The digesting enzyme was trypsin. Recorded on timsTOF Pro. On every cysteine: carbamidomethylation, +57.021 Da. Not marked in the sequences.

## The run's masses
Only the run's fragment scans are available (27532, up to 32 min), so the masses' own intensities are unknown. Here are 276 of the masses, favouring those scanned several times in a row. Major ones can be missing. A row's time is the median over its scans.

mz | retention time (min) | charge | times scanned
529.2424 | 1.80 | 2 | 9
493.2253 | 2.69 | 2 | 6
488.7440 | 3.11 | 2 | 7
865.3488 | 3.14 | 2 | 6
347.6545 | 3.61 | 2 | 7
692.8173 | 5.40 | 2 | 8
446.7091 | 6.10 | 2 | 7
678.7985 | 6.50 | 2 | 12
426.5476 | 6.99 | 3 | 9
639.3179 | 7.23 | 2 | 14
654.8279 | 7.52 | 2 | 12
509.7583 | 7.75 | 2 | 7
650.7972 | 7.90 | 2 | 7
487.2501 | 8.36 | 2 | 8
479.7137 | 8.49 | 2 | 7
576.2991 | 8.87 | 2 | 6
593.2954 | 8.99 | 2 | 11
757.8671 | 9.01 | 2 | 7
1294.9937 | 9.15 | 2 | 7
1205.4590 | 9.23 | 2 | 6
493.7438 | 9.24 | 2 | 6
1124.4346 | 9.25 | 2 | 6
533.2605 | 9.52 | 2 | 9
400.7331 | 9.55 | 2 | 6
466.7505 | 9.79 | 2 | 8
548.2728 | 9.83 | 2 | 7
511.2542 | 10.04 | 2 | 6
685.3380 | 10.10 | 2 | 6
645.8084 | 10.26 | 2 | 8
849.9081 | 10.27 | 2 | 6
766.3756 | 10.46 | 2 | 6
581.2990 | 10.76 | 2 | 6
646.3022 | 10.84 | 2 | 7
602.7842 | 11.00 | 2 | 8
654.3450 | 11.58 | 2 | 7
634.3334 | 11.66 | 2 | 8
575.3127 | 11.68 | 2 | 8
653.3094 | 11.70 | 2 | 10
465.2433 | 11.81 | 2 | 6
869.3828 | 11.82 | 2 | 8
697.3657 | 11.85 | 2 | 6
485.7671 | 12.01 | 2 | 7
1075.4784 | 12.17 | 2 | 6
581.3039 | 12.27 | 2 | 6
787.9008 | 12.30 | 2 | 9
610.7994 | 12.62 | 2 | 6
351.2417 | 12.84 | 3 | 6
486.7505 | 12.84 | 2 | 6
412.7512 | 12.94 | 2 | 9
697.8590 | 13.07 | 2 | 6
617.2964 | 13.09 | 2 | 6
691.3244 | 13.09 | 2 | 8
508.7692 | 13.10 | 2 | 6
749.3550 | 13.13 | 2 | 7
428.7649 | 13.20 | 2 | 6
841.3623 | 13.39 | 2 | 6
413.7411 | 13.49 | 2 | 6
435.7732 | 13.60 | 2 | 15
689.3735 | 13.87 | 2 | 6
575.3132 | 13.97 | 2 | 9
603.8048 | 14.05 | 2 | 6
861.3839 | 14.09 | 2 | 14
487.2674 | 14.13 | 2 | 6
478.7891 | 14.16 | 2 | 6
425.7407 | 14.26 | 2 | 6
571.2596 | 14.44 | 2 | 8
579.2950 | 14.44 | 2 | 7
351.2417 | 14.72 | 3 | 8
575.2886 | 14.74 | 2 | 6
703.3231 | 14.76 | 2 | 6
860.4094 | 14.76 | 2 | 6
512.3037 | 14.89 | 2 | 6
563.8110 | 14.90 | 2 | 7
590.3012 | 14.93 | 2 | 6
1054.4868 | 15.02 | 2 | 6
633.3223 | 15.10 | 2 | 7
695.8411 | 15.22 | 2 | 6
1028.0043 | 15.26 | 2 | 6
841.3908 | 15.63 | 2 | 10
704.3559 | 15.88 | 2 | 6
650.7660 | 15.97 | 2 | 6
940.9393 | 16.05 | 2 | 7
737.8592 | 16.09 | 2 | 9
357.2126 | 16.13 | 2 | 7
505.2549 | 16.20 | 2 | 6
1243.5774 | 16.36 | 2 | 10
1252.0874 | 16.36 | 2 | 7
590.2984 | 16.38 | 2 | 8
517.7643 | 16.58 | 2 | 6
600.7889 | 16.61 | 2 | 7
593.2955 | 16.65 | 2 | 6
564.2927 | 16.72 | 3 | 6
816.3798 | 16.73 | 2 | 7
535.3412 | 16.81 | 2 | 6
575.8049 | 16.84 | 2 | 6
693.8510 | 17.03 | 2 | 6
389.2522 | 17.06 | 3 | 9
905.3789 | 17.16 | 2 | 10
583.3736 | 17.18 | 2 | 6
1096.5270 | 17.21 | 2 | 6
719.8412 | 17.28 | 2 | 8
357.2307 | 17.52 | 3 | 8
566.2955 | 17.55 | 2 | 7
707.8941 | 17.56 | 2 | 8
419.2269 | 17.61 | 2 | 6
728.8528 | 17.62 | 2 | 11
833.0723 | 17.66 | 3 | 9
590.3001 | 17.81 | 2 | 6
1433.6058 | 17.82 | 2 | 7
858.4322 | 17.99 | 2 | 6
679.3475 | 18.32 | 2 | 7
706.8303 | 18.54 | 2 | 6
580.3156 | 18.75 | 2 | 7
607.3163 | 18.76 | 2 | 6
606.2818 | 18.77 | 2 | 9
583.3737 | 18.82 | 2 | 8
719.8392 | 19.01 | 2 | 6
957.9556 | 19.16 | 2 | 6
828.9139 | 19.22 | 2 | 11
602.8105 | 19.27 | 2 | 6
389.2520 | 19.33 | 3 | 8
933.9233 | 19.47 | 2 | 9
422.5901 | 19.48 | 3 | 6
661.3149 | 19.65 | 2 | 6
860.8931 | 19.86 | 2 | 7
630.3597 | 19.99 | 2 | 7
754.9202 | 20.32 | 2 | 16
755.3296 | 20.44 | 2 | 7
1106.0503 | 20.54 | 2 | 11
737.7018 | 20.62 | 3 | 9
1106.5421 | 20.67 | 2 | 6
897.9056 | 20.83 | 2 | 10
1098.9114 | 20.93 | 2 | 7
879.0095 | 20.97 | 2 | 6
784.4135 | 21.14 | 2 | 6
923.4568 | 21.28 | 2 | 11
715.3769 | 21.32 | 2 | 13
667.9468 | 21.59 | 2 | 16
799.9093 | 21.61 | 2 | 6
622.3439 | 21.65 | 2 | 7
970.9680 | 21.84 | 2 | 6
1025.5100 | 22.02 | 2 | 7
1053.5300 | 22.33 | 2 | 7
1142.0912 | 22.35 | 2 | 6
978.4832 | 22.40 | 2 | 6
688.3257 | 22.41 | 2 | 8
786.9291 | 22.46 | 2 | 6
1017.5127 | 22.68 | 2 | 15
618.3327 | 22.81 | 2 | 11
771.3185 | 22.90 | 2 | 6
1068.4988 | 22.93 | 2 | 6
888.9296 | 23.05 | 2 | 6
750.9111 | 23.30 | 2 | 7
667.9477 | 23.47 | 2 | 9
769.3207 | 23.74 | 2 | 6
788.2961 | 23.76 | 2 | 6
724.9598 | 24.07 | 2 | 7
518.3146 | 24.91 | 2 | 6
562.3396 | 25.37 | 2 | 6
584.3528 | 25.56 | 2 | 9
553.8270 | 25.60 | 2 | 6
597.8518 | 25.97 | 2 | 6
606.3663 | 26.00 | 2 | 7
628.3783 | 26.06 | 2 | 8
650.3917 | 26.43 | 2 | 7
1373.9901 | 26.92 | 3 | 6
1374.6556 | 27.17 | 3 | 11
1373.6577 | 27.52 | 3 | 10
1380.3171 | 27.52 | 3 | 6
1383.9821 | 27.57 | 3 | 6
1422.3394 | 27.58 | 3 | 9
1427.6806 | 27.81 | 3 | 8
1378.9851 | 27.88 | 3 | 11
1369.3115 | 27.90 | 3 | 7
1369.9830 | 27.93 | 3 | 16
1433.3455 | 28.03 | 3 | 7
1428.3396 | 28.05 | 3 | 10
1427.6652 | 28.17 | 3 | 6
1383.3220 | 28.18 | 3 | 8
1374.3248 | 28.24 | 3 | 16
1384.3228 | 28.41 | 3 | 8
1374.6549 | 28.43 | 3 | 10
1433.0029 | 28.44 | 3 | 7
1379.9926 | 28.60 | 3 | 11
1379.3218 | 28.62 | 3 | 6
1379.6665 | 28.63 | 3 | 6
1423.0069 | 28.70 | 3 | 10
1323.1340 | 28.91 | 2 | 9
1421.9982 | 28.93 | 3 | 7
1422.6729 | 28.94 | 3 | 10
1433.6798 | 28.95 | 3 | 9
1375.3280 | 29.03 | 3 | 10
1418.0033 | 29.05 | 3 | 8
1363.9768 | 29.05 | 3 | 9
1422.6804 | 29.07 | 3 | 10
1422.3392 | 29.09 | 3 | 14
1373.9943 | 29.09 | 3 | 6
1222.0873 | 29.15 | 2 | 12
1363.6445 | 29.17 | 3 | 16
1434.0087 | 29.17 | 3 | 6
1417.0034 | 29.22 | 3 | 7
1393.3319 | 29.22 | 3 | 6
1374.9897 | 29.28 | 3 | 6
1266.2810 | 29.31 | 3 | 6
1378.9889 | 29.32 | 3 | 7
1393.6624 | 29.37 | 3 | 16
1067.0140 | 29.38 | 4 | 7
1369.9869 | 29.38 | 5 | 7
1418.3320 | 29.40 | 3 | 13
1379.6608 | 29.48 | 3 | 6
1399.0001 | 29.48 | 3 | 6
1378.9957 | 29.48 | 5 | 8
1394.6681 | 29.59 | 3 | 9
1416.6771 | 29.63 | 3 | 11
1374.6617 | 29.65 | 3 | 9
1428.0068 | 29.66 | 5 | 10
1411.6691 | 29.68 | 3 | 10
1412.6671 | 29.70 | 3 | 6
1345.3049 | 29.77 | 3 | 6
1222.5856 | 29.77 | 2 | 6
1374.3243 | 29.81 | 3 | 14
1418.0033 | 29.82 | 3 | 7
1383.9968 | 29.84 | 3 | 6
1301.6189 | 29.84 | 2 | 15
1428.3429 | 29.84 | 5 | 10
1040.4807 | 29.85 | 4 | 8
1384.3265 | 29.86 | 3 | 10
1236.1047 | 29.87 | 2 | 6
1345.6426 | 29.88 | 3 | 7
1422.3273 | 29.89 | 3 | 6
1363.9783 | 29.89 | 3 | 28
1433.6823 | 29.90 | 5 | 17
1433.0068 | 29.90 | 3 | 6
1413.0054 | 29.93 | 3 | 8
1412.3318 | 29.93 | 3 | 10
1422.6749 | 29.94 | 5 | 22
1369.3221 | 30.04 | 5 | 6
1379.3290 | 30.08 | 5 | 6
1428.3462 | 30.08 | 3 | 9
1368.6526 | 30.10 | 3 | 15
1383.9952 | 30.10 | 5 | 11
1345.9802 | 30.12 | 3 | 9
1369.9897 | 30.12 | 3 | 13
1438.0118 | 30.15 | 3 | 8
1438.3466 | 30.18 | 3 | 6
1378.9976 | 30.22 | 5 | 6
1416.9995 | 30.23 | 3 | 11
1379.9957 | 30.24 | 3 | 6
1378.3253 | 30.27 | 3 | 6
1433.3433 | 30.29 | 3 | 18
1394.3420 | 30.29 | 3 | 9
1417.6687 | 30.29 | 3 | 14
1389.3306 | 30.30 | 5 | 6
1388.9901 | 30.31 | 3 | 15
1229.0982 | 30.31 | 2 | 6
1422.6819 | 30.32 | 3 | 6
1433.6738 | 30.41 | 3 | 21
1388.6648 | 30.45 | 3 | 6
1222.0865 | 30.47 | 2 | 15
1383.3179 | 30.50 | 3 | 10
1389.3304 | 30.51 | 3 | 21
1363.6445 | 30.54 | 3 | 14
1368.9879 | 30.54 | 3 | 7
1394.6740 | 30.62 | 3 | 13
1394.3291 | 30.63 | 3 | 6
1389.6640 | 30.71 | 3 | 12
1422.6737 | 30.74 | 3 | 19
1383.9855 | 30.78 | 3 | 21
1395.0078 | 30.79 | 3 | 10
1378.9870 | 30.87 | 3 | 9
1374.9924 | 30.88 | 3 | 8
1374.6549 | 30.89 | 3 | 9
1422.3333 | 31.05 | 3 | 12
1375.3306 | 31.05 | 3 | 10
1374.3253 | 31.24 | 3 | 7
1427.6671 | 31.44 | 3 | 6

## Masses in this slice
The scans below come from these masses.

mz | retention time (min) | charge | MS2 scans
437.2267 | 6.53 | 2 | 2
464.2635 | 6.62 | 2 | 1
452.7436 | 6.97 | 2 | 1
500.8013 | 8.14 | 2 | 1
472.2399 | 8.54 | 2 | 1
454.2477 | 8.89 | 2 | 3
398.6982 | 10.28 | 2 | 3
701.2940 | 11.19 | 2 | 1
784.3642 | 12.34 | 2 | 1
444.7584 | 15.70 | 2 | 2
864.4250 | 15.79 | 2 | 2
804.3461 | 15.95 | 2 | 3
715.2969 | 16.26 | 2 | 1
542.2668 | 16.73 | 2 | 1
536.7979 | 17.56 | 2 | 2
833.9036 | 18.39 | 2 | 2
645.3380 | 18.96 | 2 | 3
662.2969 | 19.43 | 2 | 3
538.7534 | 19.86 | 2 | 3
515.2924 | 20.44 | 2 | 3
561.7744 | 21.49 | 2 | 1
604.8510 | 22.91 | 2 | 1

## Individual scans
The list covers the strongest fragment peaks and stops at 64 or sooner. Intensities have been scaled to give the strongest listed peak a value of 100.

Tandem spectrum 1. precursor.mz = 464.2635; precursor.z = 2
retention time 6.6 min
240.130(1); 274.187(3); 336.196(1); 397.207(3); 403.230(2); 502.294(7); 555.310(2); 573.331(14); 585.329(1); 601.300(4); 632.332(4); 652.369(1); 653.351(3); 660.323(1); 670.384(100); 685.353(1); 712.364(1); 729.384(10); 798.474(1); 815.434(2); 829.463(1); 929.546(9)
Ions assigned: 274.19 y2 | 403.23 y3 | 502.29 y4 | 573.33 y5 | 670.38 y6 | 798.47 y7 | 555.31 y5-H2O | 652.37 y6-H2O | 653.35 y6-NH3 | 240.13 b2-H2O | 397.21 internal PAVE
Likeliest peptide: EKPAVEVR (confidence 99%)

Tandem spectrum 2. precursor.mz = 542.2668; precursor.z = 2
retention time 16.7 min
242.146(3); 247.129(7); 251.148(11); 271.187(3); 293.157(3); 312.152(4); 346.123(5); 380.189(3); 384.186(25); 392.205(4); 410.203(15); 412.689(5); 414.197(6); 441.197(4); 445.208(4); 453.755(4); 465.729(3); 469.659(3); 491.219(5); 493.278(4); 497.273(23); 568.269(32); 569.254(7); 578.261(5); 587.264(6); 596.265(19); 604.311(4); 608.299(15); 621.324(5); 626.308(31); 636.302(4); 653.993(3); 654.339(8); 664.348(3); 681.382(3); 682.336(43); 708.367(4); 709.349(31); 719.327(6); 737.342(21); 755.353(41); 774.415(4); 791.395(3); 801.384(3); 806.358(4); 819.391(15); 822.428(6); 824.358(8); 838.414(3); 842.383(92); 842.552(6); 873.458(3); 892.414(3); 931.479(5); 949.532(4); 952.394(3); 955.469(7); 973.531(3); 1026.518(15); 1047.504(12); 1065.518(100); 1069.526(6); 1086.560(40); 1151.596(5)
Ions assigned: 247.13 y2 | 384.19 y3 | 497.27 y4 | 626.31 y5 | 755.35 y6 | 842.38 y7 | 955.47 y8 | 242.15 b2 | 587.26 b5 | 608.30 y5-H2O | 737.34 y6-H2O | 412.69 y7-H2O(2+) | 312.15 b3-NH3 | 441.20 b4-NH3 | 569.25 b5-H2O | 682.34 b6-H2O | 819.39 b7-H2O | 410.20 b7-H2O(2+) | 251.15 internal LH | 346.12 internal SEE | 380.19 internal ELH | 493.28 internal ELHL
Likeliest peptide: QISEELHLD (confidence 99%)

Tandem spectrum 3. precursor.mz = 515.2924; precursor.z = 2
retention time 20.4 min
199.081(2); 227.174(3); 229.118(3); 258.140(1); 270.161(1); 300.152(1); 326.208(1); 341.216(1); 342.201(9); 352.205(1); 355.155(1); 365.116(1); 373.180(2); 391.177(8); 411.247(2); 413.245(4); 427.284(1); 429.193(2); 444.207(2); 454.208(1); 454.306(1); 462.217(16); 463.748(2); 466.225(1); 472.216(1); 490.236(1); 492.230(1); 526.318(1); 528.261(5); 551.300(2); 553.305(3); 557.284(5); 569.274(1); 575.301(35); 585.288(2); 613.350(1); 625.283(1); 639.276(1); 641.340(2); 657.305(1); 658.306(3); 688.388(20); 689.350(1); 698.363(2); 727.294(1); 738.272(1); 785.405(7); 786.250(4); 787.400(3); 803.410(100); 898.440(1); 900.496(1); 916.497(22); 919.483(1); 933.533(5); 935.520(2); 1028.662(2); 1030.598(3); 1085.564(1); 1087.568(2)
Ions assigned: 391.18 y3 | 462.22 y4 | 575.30 y5 | 688.39 y6 | 803.41 y7 | 916.50 y8 | 227.17 b2 | 342.20 b3 | 444.21 y4-H2O | 785.41 y7-H2O | 229.12 internal LD | 300.15 internal LAD | 429.19 internal LADE
Likeliest peptide: LLDILADEK (confidence 99%)

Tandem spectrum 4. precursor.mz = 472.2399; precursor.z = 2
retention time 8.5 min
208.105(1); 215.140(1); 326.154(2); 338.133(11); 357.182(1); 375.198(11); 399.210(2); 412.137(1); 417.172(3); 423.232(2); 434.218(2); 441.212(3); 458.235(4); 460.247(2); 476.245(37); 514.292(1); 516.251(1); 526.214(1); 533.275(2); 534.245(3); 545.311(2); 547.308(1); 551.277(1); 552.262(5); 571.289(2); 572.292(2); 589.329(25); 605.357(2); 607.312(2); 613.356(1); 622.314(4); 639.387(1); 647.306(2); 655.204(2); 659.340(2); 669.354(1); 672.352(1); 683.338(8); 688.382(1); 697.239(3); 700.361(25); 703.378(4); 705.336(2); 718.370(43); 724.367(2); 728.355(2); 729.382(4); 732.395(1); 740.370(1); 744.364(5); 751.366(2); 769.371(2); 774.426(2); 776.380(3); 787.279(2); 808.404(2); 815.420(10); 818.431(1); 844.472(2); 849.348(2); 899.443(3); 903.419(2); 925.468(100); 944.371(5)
Ions assigned: 375.20 y3 | 476.25 y4 | 589.33 y5 | 718.37 y6 | 815.42 y7 | 769.37 b7 | 458.24 y4-H2O | 700.36 y6-H2O | 399.21 y7-H2O(2+) | 208.11 b2-H2O | 338.13 b3-NH3 | 551.28 b5-H2O | 552.26 b5-NH3 | 622.31 b6-H2O | 751.37 b7-H2O | 215.14 internal LT
Likeliest peptide: QPELTAER (confidence 90%)

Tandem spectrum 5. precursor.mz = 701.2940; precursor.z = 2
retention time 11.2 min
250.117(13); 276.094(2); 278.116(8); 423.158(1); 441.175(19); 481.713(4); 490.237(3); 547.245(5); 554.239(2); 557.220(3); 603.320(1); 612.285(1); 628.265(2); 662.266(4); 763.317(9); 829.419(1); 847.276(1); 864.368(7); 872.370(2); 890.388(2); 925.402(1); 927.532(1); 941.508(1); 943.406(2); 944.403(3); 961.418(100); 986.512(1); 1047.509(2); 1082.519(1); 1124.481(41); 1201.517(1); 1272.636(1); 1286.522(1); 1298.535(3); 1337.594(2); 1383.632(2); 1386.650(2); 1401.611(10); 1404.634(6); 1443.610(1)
Ions assigned: 547.25 y5 | 662.27 y6 | 763.32 y7 | 864.37 y8 | 961.42 y9 | 1124.48 y10 | 278.12 b2 | 441.18 b3 | 943.41 y9-H2O | 250.12 a2
Likeliest peptide: NYYPTTDGREDA (confidence 99%)

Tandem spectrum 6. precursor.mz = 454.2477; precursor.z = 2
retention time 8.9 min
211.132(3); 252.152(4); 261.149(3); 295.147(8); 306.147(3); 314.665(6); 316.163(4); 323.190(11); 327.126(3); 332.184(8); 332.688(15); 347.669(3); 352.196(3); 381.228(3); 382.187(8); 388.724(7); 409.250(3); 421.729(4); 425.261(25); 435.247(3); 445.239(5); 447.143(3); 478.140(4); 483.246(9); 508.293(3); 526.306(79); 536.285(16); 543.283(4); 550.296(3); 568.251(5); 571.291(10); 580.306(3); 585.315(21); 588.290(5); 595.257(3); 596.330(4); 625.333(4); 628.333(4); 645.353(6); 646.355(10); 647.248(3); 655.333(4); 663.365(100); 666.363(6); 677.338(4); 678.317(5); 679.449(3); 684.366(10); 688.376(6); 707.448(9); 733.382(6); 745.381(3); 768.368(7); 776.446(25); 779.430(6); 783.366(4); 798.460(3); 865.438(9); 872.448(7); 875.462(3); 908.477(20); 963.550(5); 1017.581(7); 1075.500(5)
Ions assigned: 425.26 y3 | 526.31 y4 | 663.37 y5 | 332.18 y5(2+) | 776.45 y6 | 388.72 y6(2+) | 382.19 b3 | 483.25 b4 | 596.33 b5 | 733.38 b6 | 295.15 y2-NH3 | 508.29 y4-H2O | 645.35 y5-H2O | 445.24 parent-H2O(2+) | 352.20 internal LHT
Likeliest peptide: MLHTLHR (confidence 99%)

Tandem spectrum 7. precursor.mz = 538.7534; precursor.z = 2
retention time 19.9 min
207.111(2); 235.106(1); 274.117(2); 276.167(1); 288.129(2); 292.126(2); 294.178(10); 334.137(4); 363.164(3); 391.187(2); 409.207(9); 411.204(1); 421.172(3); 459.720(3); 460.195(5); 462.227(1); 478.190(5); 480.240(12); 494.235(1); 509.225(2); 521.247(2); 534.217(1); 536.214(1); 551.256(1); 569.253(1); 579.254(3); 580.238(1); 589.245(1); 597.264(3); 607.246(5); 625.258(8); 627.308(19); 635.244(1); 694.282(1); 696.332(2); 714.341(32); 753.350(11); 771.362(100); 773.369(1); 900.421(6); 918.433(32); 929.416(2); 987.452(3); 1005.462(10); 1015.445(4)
Ions assigned: 294.18 y2 | 409.21 y3 | 480.24 y4 | 627.31 y5 | 714.34 y6 | 771.36 y7 | 918.43 y8 | 459.72 y8(2+) | 1005.46 y9 | 363.16 b4 | 597.26 b6 | 276.17 y2-H2O | 462.23 y4-H2O | 696.33 y6-H2O | 753.35 y7-H2O | 900.42 y8-H2O | 987.45 y9-H2O | 494.24 y9-H2O(2+) | 288.13 b3-H2O | 579.25 b6-H2O | 207.11 internal SF-CO | 235.11 internal SF | 274.12 internal SFG-H2O | 292.13 internal SFG | 334.14 internal FAD | 421.17 internal SFAD
Likeliest peptide: ASFGSFADFK (confidence 99%)

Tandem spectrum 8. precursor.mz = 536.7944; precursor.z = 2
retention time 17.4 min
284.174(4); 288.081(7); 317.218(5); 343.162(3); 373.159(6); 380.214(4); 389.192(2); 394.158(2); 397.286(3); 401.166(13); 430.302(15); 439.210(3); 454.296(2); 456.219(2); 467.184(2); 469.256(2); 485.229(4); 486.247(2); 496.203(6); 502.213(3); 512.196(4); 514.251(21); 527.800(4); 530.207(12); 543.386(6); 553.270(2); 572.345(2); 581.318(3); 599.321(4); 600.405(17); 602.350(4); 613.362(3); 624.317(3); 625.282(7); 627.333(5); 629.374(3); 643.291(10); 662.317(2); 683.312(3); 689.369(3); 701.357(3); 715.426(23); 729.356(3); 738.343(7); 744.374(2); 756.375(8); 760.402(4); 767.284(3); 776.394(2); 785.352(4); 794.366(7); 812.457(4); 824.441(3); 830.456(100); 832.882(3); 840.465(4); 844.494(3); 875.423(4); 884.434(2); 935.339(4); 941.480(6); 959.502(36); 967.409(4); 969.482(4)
Ions assigned: 317.22 y3 | 430.30 y4 | 543.39 y5 | 600.41 y6 | 715.43 y7 | 830.46 y8 | 959.50 y9 | 530.21 b5 | 643.29 b6 | 756.38 b7 | 812.46 y8-H2O | 941.48 y9-H2O | 512.20 b5-H2O | 625.28 b6-H2O | 502.21 a5 | 288.08 internal DDG | 401.17 internal DDGI
Likeliest peptide: LEDDGILIGK (confidence 50%); LEDDGILLGK (confidence 50%)
Leucine and isoleucine cannot be told apart here.

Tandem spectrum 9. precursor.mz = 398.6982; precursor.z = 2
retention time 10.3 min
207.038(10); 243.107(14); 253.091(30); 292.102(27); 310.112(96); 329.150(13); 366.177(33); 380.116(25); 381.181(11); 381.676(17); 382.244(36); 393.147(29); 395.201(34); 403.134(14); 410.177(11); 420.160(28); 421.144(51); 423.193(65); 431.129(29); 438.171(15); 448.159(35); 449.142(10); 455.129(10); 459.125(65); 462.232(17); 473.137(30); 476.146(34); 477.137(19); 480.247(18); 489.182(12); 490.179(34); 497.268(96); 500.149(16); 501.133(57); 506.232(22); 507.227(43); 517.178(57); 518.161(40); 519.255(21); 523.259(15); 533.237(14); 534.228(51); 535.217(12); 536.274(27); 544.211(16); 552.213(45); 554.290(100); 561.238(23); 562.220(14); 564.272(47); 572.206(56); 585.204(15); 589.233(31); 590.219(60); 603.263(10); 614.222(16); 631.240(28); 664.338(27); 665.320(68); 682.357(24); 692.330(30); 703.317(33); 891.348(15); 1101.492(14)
Ions assigned: 382.24 y3 | 497.27 y4 | 554.29 y5 | 243.11 b2 | 552.21 b5 | 536.27 y5-H2O | 664.34 y6-H2O | 665.32 y6-NH3 | 310.11 internal GDH | 366.18 internal DHL | 423.19 internal GDHL | 438.17 internal QGDH
Likeliest peptide: NQGDHLL (confidence 99%)

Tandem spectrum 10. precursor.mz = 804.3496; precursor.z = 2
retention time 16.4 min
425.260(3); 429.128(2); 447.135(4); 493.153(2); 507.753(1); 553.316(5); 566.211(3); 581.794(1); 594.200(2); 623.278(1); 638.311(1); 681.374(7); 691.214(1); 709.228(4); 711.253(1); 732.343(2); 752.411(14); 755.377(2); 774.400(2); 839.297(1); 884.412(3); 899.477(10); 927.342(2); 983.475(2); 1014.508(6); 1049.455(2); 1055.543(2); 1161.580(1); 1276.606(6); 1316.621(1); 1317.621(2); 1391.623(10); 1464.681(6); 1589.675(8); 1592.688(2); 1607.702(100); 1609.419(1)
Ions assigned: 425.26 y3 | 553.32 y4 | 681.37 y5 | 752.41 y6 | 899.48 y7 | 1014.51 y8 | 507.75 y8(2+) | 1161.58 y9 | 1276.61 y10 | 1391.62 y11 | 447.14 b4 | 594.20 b5 | 709.23 b6 | 927.34 b8 | 429.13 b4-H2O | 691.21 b6-H2O | 1607.70 parent | 493.15 internal DDFD
Likeliest peptide: SEDDFDFAQQHLR (confidence 99%)

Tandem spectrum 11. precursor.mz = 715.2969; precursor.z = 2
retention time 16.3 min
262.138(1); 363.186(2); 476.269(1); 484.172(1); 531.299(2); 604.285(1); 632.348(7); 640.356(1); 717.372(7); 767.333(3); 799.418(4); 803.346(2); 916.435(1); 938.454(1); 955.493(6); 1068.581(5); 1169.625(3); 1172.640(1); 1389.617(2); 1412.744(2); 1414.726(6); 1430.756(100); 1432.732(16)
Ions assigned: 604.29 y5 | 767.33 y6
Likeliest peptide: DFDDAVYCEAKP (confidence 60%); something unlisted (confidence 40%)

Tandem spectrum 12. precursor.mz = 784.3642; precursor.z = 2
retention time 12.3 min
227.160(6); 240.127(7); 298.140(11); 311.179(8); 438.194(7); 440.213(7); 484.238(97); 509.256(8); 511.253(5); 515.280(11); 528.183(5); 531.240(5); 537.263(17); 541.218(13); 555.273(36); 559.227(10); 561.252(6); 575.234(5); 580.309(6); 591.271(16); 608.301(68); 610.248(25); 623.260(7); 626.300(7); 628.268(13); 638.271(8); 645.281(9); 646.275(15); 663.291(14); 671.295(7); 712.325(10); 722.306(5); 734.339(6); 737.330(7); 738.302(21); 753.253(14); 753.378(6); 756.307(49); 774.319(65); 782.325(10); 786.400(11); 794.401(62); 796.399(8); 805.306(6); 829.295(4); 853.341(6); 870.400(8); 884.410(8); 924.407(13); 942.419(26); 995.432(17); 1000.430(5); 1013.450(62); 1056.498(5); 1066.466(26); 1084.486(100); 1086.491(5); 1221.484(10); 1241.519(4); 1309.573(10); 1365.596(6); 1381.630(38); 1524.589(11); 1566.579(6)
Ions assigned: 484.24 y5 | 555.27 y6 | 794.40 y9 | 559.23 b5 | 646.28 b6 | 774.32 b7 | 942.42 b9 | 1013.45 b10 | 1084.49 b11 | 1381.63 b14 | 537.26 y6-H2O | 608.30 y7-H2O | 541.22 b5-H2O | 628.27 b6-H2O | 756.31 b7-H2O | 924.41 b9-H2O | 995.43 b10-H2O | 1066.47 b11-H2O | 531.24 a5 | 1056.50 a11 | 298.14 internal APE
Likeliest peptide: EATEQSQPAAAPEAPA (confidence 90%)

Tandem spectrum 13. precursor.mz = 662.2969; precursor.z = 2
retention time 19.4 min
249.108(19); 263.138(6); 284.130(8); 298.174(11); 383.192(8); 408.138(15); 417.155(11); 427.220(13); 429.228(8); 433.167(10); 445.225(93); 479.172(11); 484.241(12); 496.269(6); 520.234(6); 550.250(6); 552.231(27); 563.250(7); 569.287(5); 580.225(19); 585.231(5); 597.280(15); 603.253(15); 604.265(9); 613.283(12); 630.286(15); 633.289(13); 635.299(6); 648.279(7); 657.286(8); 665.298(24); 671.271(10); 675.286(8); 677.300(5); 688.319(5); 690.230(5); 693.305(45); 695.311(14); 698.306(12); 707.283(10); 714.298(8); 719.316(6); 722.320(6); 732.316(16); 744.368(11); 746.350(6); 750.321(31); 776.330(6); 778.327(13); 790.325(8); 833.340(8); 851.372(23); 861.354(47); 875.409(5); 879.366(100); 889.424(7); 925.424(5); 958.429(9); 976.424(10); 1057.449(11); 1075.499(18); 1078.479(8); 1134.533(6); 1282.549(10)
Ions assigned: 249.11 y2 | 445.23 y4 | 744.37 y7 | 417.16 b4 | 580.23 b5 | 693.31 b6 | 750.32 b7 | 879.37 b8 | 976.42 b9 | 1075.50 b10 | 427.22 y4-H2O | 613.28 y6-H2O | 889.42 y8-H2O | 675.29 b6-H2O | 732.32 b7-H2O | 861.35 b8-H2O | 958.43 b9-H2O | 851.37 a8 | 298.17 internal PVT | 383.19 internal GEPV | 408.14 internal EDY | 479.17 internal AEDY
Likeliest peptide: TAEDYLGEPVTE (confidence 99%)

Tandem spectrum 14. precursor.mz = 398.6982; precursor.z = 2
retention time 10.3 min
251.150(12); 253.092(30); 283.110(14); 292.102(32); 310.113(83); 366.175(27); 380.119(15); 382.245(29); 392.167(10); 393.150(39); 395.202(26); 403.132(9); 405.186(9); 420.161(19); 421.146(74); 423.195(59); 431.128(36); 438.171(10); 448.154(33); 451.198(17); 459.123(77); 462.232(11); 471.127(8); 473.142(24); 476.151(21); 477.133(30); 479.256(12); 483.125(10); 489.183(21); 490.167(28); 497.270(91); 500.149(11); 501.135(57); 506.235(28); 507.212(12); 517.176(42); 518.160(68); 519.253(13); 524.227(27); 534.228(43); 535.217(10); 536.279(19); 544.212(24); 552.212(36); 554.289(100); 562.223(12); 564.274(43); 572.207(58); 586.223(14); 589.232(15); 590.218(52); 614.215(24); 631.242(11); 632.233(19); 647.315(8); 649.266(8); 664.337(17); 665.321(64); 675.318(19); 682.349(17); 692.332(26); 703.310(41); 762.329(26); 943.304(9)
The same precursor as scan 9 and at about the same time. The peaks in common include scan 9's b5, y3, y4 and y5.
Ions assigned: 382.25 y3 | 497.27 y4 | 554.29 y5 | 682.35 y6 | 552.21 b5 | 479.26 y4-H2O | 536.28 y5-H2O | 664.34 y6-H2O | 665.32 y6-NH3 | 310.11 internal GDH | 366.18 internal DHL | 423.20 internal GDHL | 438.17 internal QGDH
Likeliest peptide: NQGDHLL (confidence 99%)

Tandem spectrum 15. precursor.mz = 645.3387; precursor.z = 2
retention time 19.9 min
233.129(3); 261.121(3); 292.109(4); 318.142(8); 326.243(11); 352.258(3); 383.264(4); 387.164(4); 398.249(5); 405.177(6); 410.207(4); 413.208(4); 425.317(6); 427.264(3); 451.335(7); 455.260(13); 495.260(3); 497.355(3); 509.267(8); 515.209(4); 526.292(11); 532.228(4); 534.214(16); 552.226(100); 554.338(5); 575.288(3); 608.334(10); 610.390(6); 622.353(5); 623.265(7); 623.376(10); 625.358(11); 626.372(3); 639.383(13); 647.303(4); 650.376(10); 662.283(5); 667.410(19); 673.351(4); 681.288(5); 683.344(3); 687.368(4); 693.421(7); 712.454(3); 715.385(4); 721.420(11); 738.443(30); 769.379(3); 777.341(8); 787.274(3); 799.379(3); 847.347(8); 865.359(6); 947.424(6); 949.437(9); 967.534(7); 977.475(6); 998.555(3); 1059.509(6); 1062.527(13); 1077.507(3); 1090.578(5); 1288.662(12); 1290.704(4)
Ions assigned: 292.11 y3 | 552.23 y5 | 623.27 y6 | 865.36 y9 | 1077.51 y11 | 326.24 b3 | 425.32 b4 | 610.39 b6 | 667.41 b7 | 738.44 b8 | 998.56 b10 | 534.21 y5-H2O | 662.28 y7-H2O | 847.35 y9-H2O | 947.42 y10-NH3 | 1059.51 y11-H2O | 650.38 b7-NH3 | 721.42 b8-NH3 | 233.13 internal PY-CO | 261.12 internal PY | 318.14 internal PYG | 383.26 internal VIVA | 405.18 internal PYGS
Likeliest peptide: IVIVANGAPYGSE (confidence 99%)

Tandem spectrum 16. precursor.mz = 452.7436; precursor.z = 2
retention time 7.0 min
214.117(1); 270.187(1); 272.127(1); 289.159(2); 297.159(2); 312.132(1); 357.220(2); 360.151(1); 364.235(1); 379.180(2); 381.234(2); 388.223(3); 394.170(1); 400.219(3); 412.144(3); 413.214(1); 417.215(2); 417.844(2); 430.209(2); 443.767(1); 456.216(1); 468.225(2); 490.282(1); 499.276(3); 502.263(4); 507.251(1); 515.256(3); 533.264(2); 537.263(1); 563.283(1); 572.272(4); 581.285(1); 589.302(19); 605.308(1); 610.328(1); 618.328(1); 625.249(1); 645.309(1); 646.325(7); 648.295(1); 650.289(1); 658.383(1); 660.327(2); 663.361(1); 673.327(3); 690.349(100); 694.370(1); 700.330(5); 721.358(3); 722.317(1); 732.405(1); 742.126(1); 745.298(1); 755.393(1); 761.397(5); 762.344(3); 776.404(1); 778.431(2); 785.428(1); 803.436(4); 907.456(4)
Ions assigned: 289.16 y2 | 388.22 y3 | 502.26 y4 | 589.30 y5 | 690.35 y6 | 803.44 y7 | 572.27 y5-NH3 | 673.33 y6-NH3 | 785.43 y7-H2O | 214.12 internal NV
Likeliest peptide: TLTSNVNR (confidence 99%)

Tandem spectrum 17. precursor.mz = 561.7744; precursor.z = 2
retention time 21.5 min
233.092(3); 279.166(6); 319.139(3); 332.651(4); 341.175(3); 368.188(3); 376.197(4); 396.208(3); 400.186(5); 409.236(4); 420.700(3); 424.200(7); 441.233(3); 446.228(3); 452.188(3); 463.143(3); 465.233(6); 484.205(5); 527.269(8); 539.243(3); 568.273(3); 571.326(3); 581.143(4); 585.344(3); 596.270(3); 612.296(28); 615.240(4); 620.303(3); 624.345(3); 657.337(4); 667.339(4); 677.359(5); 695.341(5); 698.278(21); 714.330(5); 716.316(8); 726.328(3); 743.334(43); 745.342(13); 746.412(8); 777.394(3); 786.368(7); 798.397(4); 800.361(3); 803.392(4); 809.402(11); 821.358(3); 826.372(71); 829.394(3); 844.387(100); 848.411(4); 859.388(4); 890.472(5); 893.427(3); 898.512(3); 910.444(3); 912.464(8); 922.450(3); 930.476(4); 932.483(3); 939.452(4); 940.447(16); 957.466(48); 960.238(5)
Ions assigned: 279.17 y2 | 612.30 b6 | 743.33 b7 | 844.39 b8 | 957.47 b9 | 826.37 b8-H2O | 939.45 b9-H2O | 940.45 b9-NH3 | 233.09 internal MT | 484.21 internal PGDVD | 615.24 internal PGDVDM
Likeliest peptide: KPGDVDMTIF (confidence 55%); something unlisted (confidence 45%)

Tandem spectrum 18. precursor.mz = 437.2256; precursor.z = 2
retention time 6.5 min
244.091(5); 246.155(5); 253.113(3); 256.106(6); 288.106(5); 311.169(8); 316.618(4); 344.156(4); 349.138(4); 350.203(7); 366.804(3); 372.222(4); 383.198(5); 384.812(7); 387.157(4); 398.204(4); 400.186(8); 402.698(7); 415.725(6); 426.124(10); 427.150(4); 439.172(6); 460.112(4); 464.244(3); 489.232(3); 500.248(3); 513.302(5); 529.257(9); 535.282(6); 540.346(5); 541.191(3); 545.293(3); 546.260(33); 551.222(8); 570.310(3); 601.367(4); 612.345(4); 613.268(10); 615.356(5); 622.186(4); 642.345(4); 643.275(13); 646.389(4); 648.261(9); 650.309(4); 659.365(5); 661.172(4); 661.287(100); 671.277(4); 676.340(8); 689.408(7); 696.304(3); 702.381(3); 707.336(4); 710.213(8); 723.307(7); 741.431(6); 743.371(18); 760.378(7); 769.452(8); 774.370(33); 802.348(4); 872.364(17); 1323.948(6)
Ions assigned: 246.16 y2 | 546.26 y6 | 661.29 y7 | 774.37 y8 | 643.28 y7-H2O | 244.09 internal DGA
Likeliest peptide: VIDGADGAR (confidence 85%); something unlisted (confidence 15%)

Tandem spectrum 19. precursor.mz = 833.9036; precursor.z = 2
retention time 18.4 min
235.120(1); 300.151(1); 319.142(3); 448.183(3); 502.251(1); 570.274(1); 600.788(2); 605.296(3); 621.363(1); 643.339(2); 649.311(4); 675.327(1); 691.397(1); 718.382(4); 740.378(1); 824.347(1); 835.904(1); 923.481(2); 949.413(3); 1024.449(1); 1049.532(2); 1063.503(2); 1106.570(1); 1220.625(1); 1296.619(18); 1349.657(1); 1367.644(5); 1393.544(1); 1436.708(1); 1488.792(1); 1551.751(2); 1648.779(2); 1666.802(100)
Ions assigned: 319.14 y2 | 448.18 y3 | 949.41 y8 | 1296.62 y11 | 1367.64 y12 | 1551.75 y14 | 300.15 b3 | 605.30 b6 | 718.38 b7 | 1349.66 y12-H2O | 675.33 y12-H2O(2+)
Likeliest peptide: DALAPHISAETIEYH (confidence 50%); DALAPHISAETLEYH (confidence 50%)
Leucine and isoleucine cannot be told apart here.

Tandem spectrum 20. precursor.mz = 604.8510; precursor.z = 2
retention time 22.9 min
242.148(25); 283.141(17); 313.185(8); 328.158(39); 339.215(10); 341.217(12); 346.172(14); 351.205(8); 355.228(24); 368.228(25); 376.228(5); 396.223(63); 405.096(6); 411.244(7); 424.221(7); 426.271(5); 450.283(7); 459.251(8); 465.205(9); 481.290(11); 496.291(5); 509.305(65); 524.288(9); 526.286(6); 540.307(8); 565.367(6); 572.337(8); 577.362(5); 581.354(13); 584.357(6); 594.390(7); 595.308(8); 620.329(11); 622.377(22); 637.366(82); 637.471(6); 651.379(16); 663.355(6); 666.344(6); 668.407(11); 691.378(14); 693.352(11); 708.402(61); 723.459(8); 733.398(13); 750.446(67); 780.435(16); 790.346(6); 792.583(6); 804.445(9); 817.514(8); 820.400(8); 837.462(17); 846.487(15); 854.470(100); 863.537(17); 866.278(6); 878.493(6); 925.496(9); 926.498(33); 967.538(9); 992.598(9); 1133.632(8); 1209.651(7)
Ions assigned: 346.17 y3 | 459.25 y4 | 572.34 y5 | 854.47 y8 | 967.54 y9 | 242.15 b3 | 355.23 b4 | 637.37 b7 | 750.45 b8 | 863.54 b9 | 328.16 y3-H2O | 837.46 y8-NH3 | 620.33 b7-NH3 | 846.49 b9-NH3 | 283.14 internal PAN | 313.19 internal IQA | 341.22 internal NLI | 396.22 internal LPAN | 426.27 internal LIQA | 509.31 internal PANLI
Likeliest peptide: AAVLPANLIQAQ (confidence 75%); something unlisted (confidence 25%)

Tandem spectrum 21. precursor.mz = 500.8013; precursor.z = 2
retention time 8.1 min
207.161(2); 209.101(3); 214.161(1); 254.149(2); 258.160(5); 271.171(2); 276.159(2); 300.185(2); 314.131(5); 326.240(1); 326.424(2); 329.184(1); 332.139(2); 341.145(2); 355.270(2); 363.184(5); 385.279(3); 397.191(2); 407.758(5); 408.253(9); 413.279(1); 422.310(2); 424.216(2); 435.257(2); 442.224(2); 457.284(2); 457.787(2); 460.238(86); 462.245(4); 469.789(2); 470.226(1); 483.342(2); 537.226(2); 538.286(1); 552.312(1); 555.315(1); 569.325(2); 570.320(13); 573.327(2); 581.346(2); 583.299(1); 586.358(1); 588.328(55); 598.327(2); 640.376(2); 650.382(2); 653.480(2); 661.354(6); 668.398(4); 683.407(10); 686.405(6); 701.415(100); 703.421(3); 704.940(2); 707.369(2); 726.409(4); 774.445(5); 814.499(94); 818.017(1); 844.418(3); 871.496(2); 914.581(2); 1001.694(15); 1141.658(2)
Ions assigned: 276.16 y2 | 363.18 y3 | 460.24 y4 | 588.33 y5 | 701.42 y6 | 814.50 y7 | 407.76 y7(2+) | 457.28 y8(2+) | 300.19 b3 | 413.28 b4 | 442.22 y4-H2O | 570.32 y5-H2O | 683.41 y6-H2O | 385.28 a4 | 314.13 internal PSE | 326.24 internal VIL | 355.27 internal ILK
Likeliest peptide: SVILKPSEK (confidence 99%)

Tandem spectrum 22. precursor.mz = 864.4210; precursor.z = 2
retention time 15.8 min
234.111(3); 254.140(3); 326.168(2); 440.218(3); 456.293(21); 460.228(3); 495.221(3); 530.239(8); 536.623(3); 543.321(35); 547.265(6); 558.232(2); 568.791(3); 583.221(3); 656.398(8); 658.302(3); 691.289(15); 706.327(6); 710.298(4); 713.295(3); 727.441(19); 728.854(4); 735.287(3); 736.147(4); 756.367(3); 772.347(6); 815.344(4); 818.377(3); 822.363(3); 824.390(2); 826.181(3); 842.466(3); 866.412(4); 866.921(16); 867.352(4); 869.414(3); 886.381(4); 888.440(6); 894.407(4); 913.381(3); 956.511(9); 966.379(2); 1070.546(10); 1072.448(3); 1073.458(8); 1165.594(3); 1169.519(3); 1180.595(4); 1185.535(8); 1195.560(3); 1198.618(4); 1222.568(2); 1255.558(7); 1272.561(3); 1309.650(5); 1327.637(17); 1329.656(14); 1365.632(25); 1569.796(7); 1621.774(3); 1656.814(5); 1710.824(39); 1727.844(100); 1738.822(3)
Ions assigned: 456.29 y4 | 543.32 y5 | 656.40 y6 | 727.44 y7 | 842.47 y8 | 956.51 y9 | 1070.55 y10 | 1198.62 y11 | 1327.64 y12 | 728.85 y13(2+) | 1569.80 y14 | 1656.81 y15 | 530.24 b5 | 658.30 b6 | 772.35 b7 | 886.38 b8 | 1072.45 b10 | 1185.54 b11 | 1272.56 b12 | 1180.60 y11-H2O | 1309.65 y12-H2O | 1255.56 b12-NH3 | 1727.84 parent
Likeliest peptide: ASLEEQNNDALSPAIR (confidence 99%)

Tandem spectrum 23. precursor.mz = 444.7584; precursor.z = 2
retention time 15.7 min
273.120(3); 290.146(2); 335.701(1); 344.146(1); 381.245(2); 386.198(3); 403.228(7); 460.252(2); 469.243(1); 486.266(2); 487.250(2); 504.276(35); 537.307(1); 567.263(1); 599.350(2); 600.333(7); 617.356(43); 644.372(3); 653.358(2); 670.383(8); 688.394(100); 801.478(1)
Ions assigned: 290.15 y2 | 403.23 y3 | 504.28 y4 | 617.36 y5 | 688.39 y6 | 801.48 y7 | 273.12 y2-NH3 | 386.20 y3-NH3 | 486.27 y4-H2O | 487.25 y4-NH3 | 599.35 y5-H2O | 600.33 y5-NH3 | 670.38 y6-H2O | 335.70 y6-H2O(2+)
Likeliest peptide: SLALTIDR (confidence 99%)

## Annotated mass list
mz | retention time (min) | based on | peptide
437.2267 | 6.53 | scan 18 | VIDGADGAR
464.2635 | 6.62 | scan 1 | EKPAVEVR
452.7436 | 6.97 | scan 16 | TLTSNVNR
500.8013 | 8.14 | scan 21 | SVILKPSEK
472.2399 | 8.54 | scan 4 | QPELTAER
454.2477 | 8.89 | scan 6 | MLHTLHR
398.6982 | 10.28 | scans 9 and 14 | NQGDHLL
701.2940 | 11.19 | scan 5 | NYYPTTDGREDA
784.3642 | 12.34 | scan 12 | EATEQSQPAAAPEAPA
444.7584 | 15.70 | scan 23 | SLALTIDR
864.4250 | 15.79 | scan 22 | ASLEEQNNDALSPAIR
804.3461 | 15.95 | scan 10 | SEDDFDFAQQHLR
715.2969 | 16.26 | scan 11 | DFDDAVYCEAKP (uncertain)
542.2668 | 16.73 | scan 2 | QISEELHLD
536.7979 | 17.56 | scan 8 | LEDDGILIGK (I or L uncertain)
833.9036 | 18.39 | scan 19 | DALAPHISAETIEYH (I or L uncertain)
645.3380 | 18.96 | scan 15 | IVIVANGAPYGSE
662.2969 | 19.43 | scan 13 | TAEDYLGEPVTE
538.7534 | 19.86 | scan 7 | ASFGSFADFK
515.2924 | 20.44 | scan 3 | LLDILADEK
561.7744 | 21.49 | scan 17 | KPGDVDMTIF (uncertain)
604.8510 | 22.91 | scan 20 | AAVLPANLIQAQ (uncertain)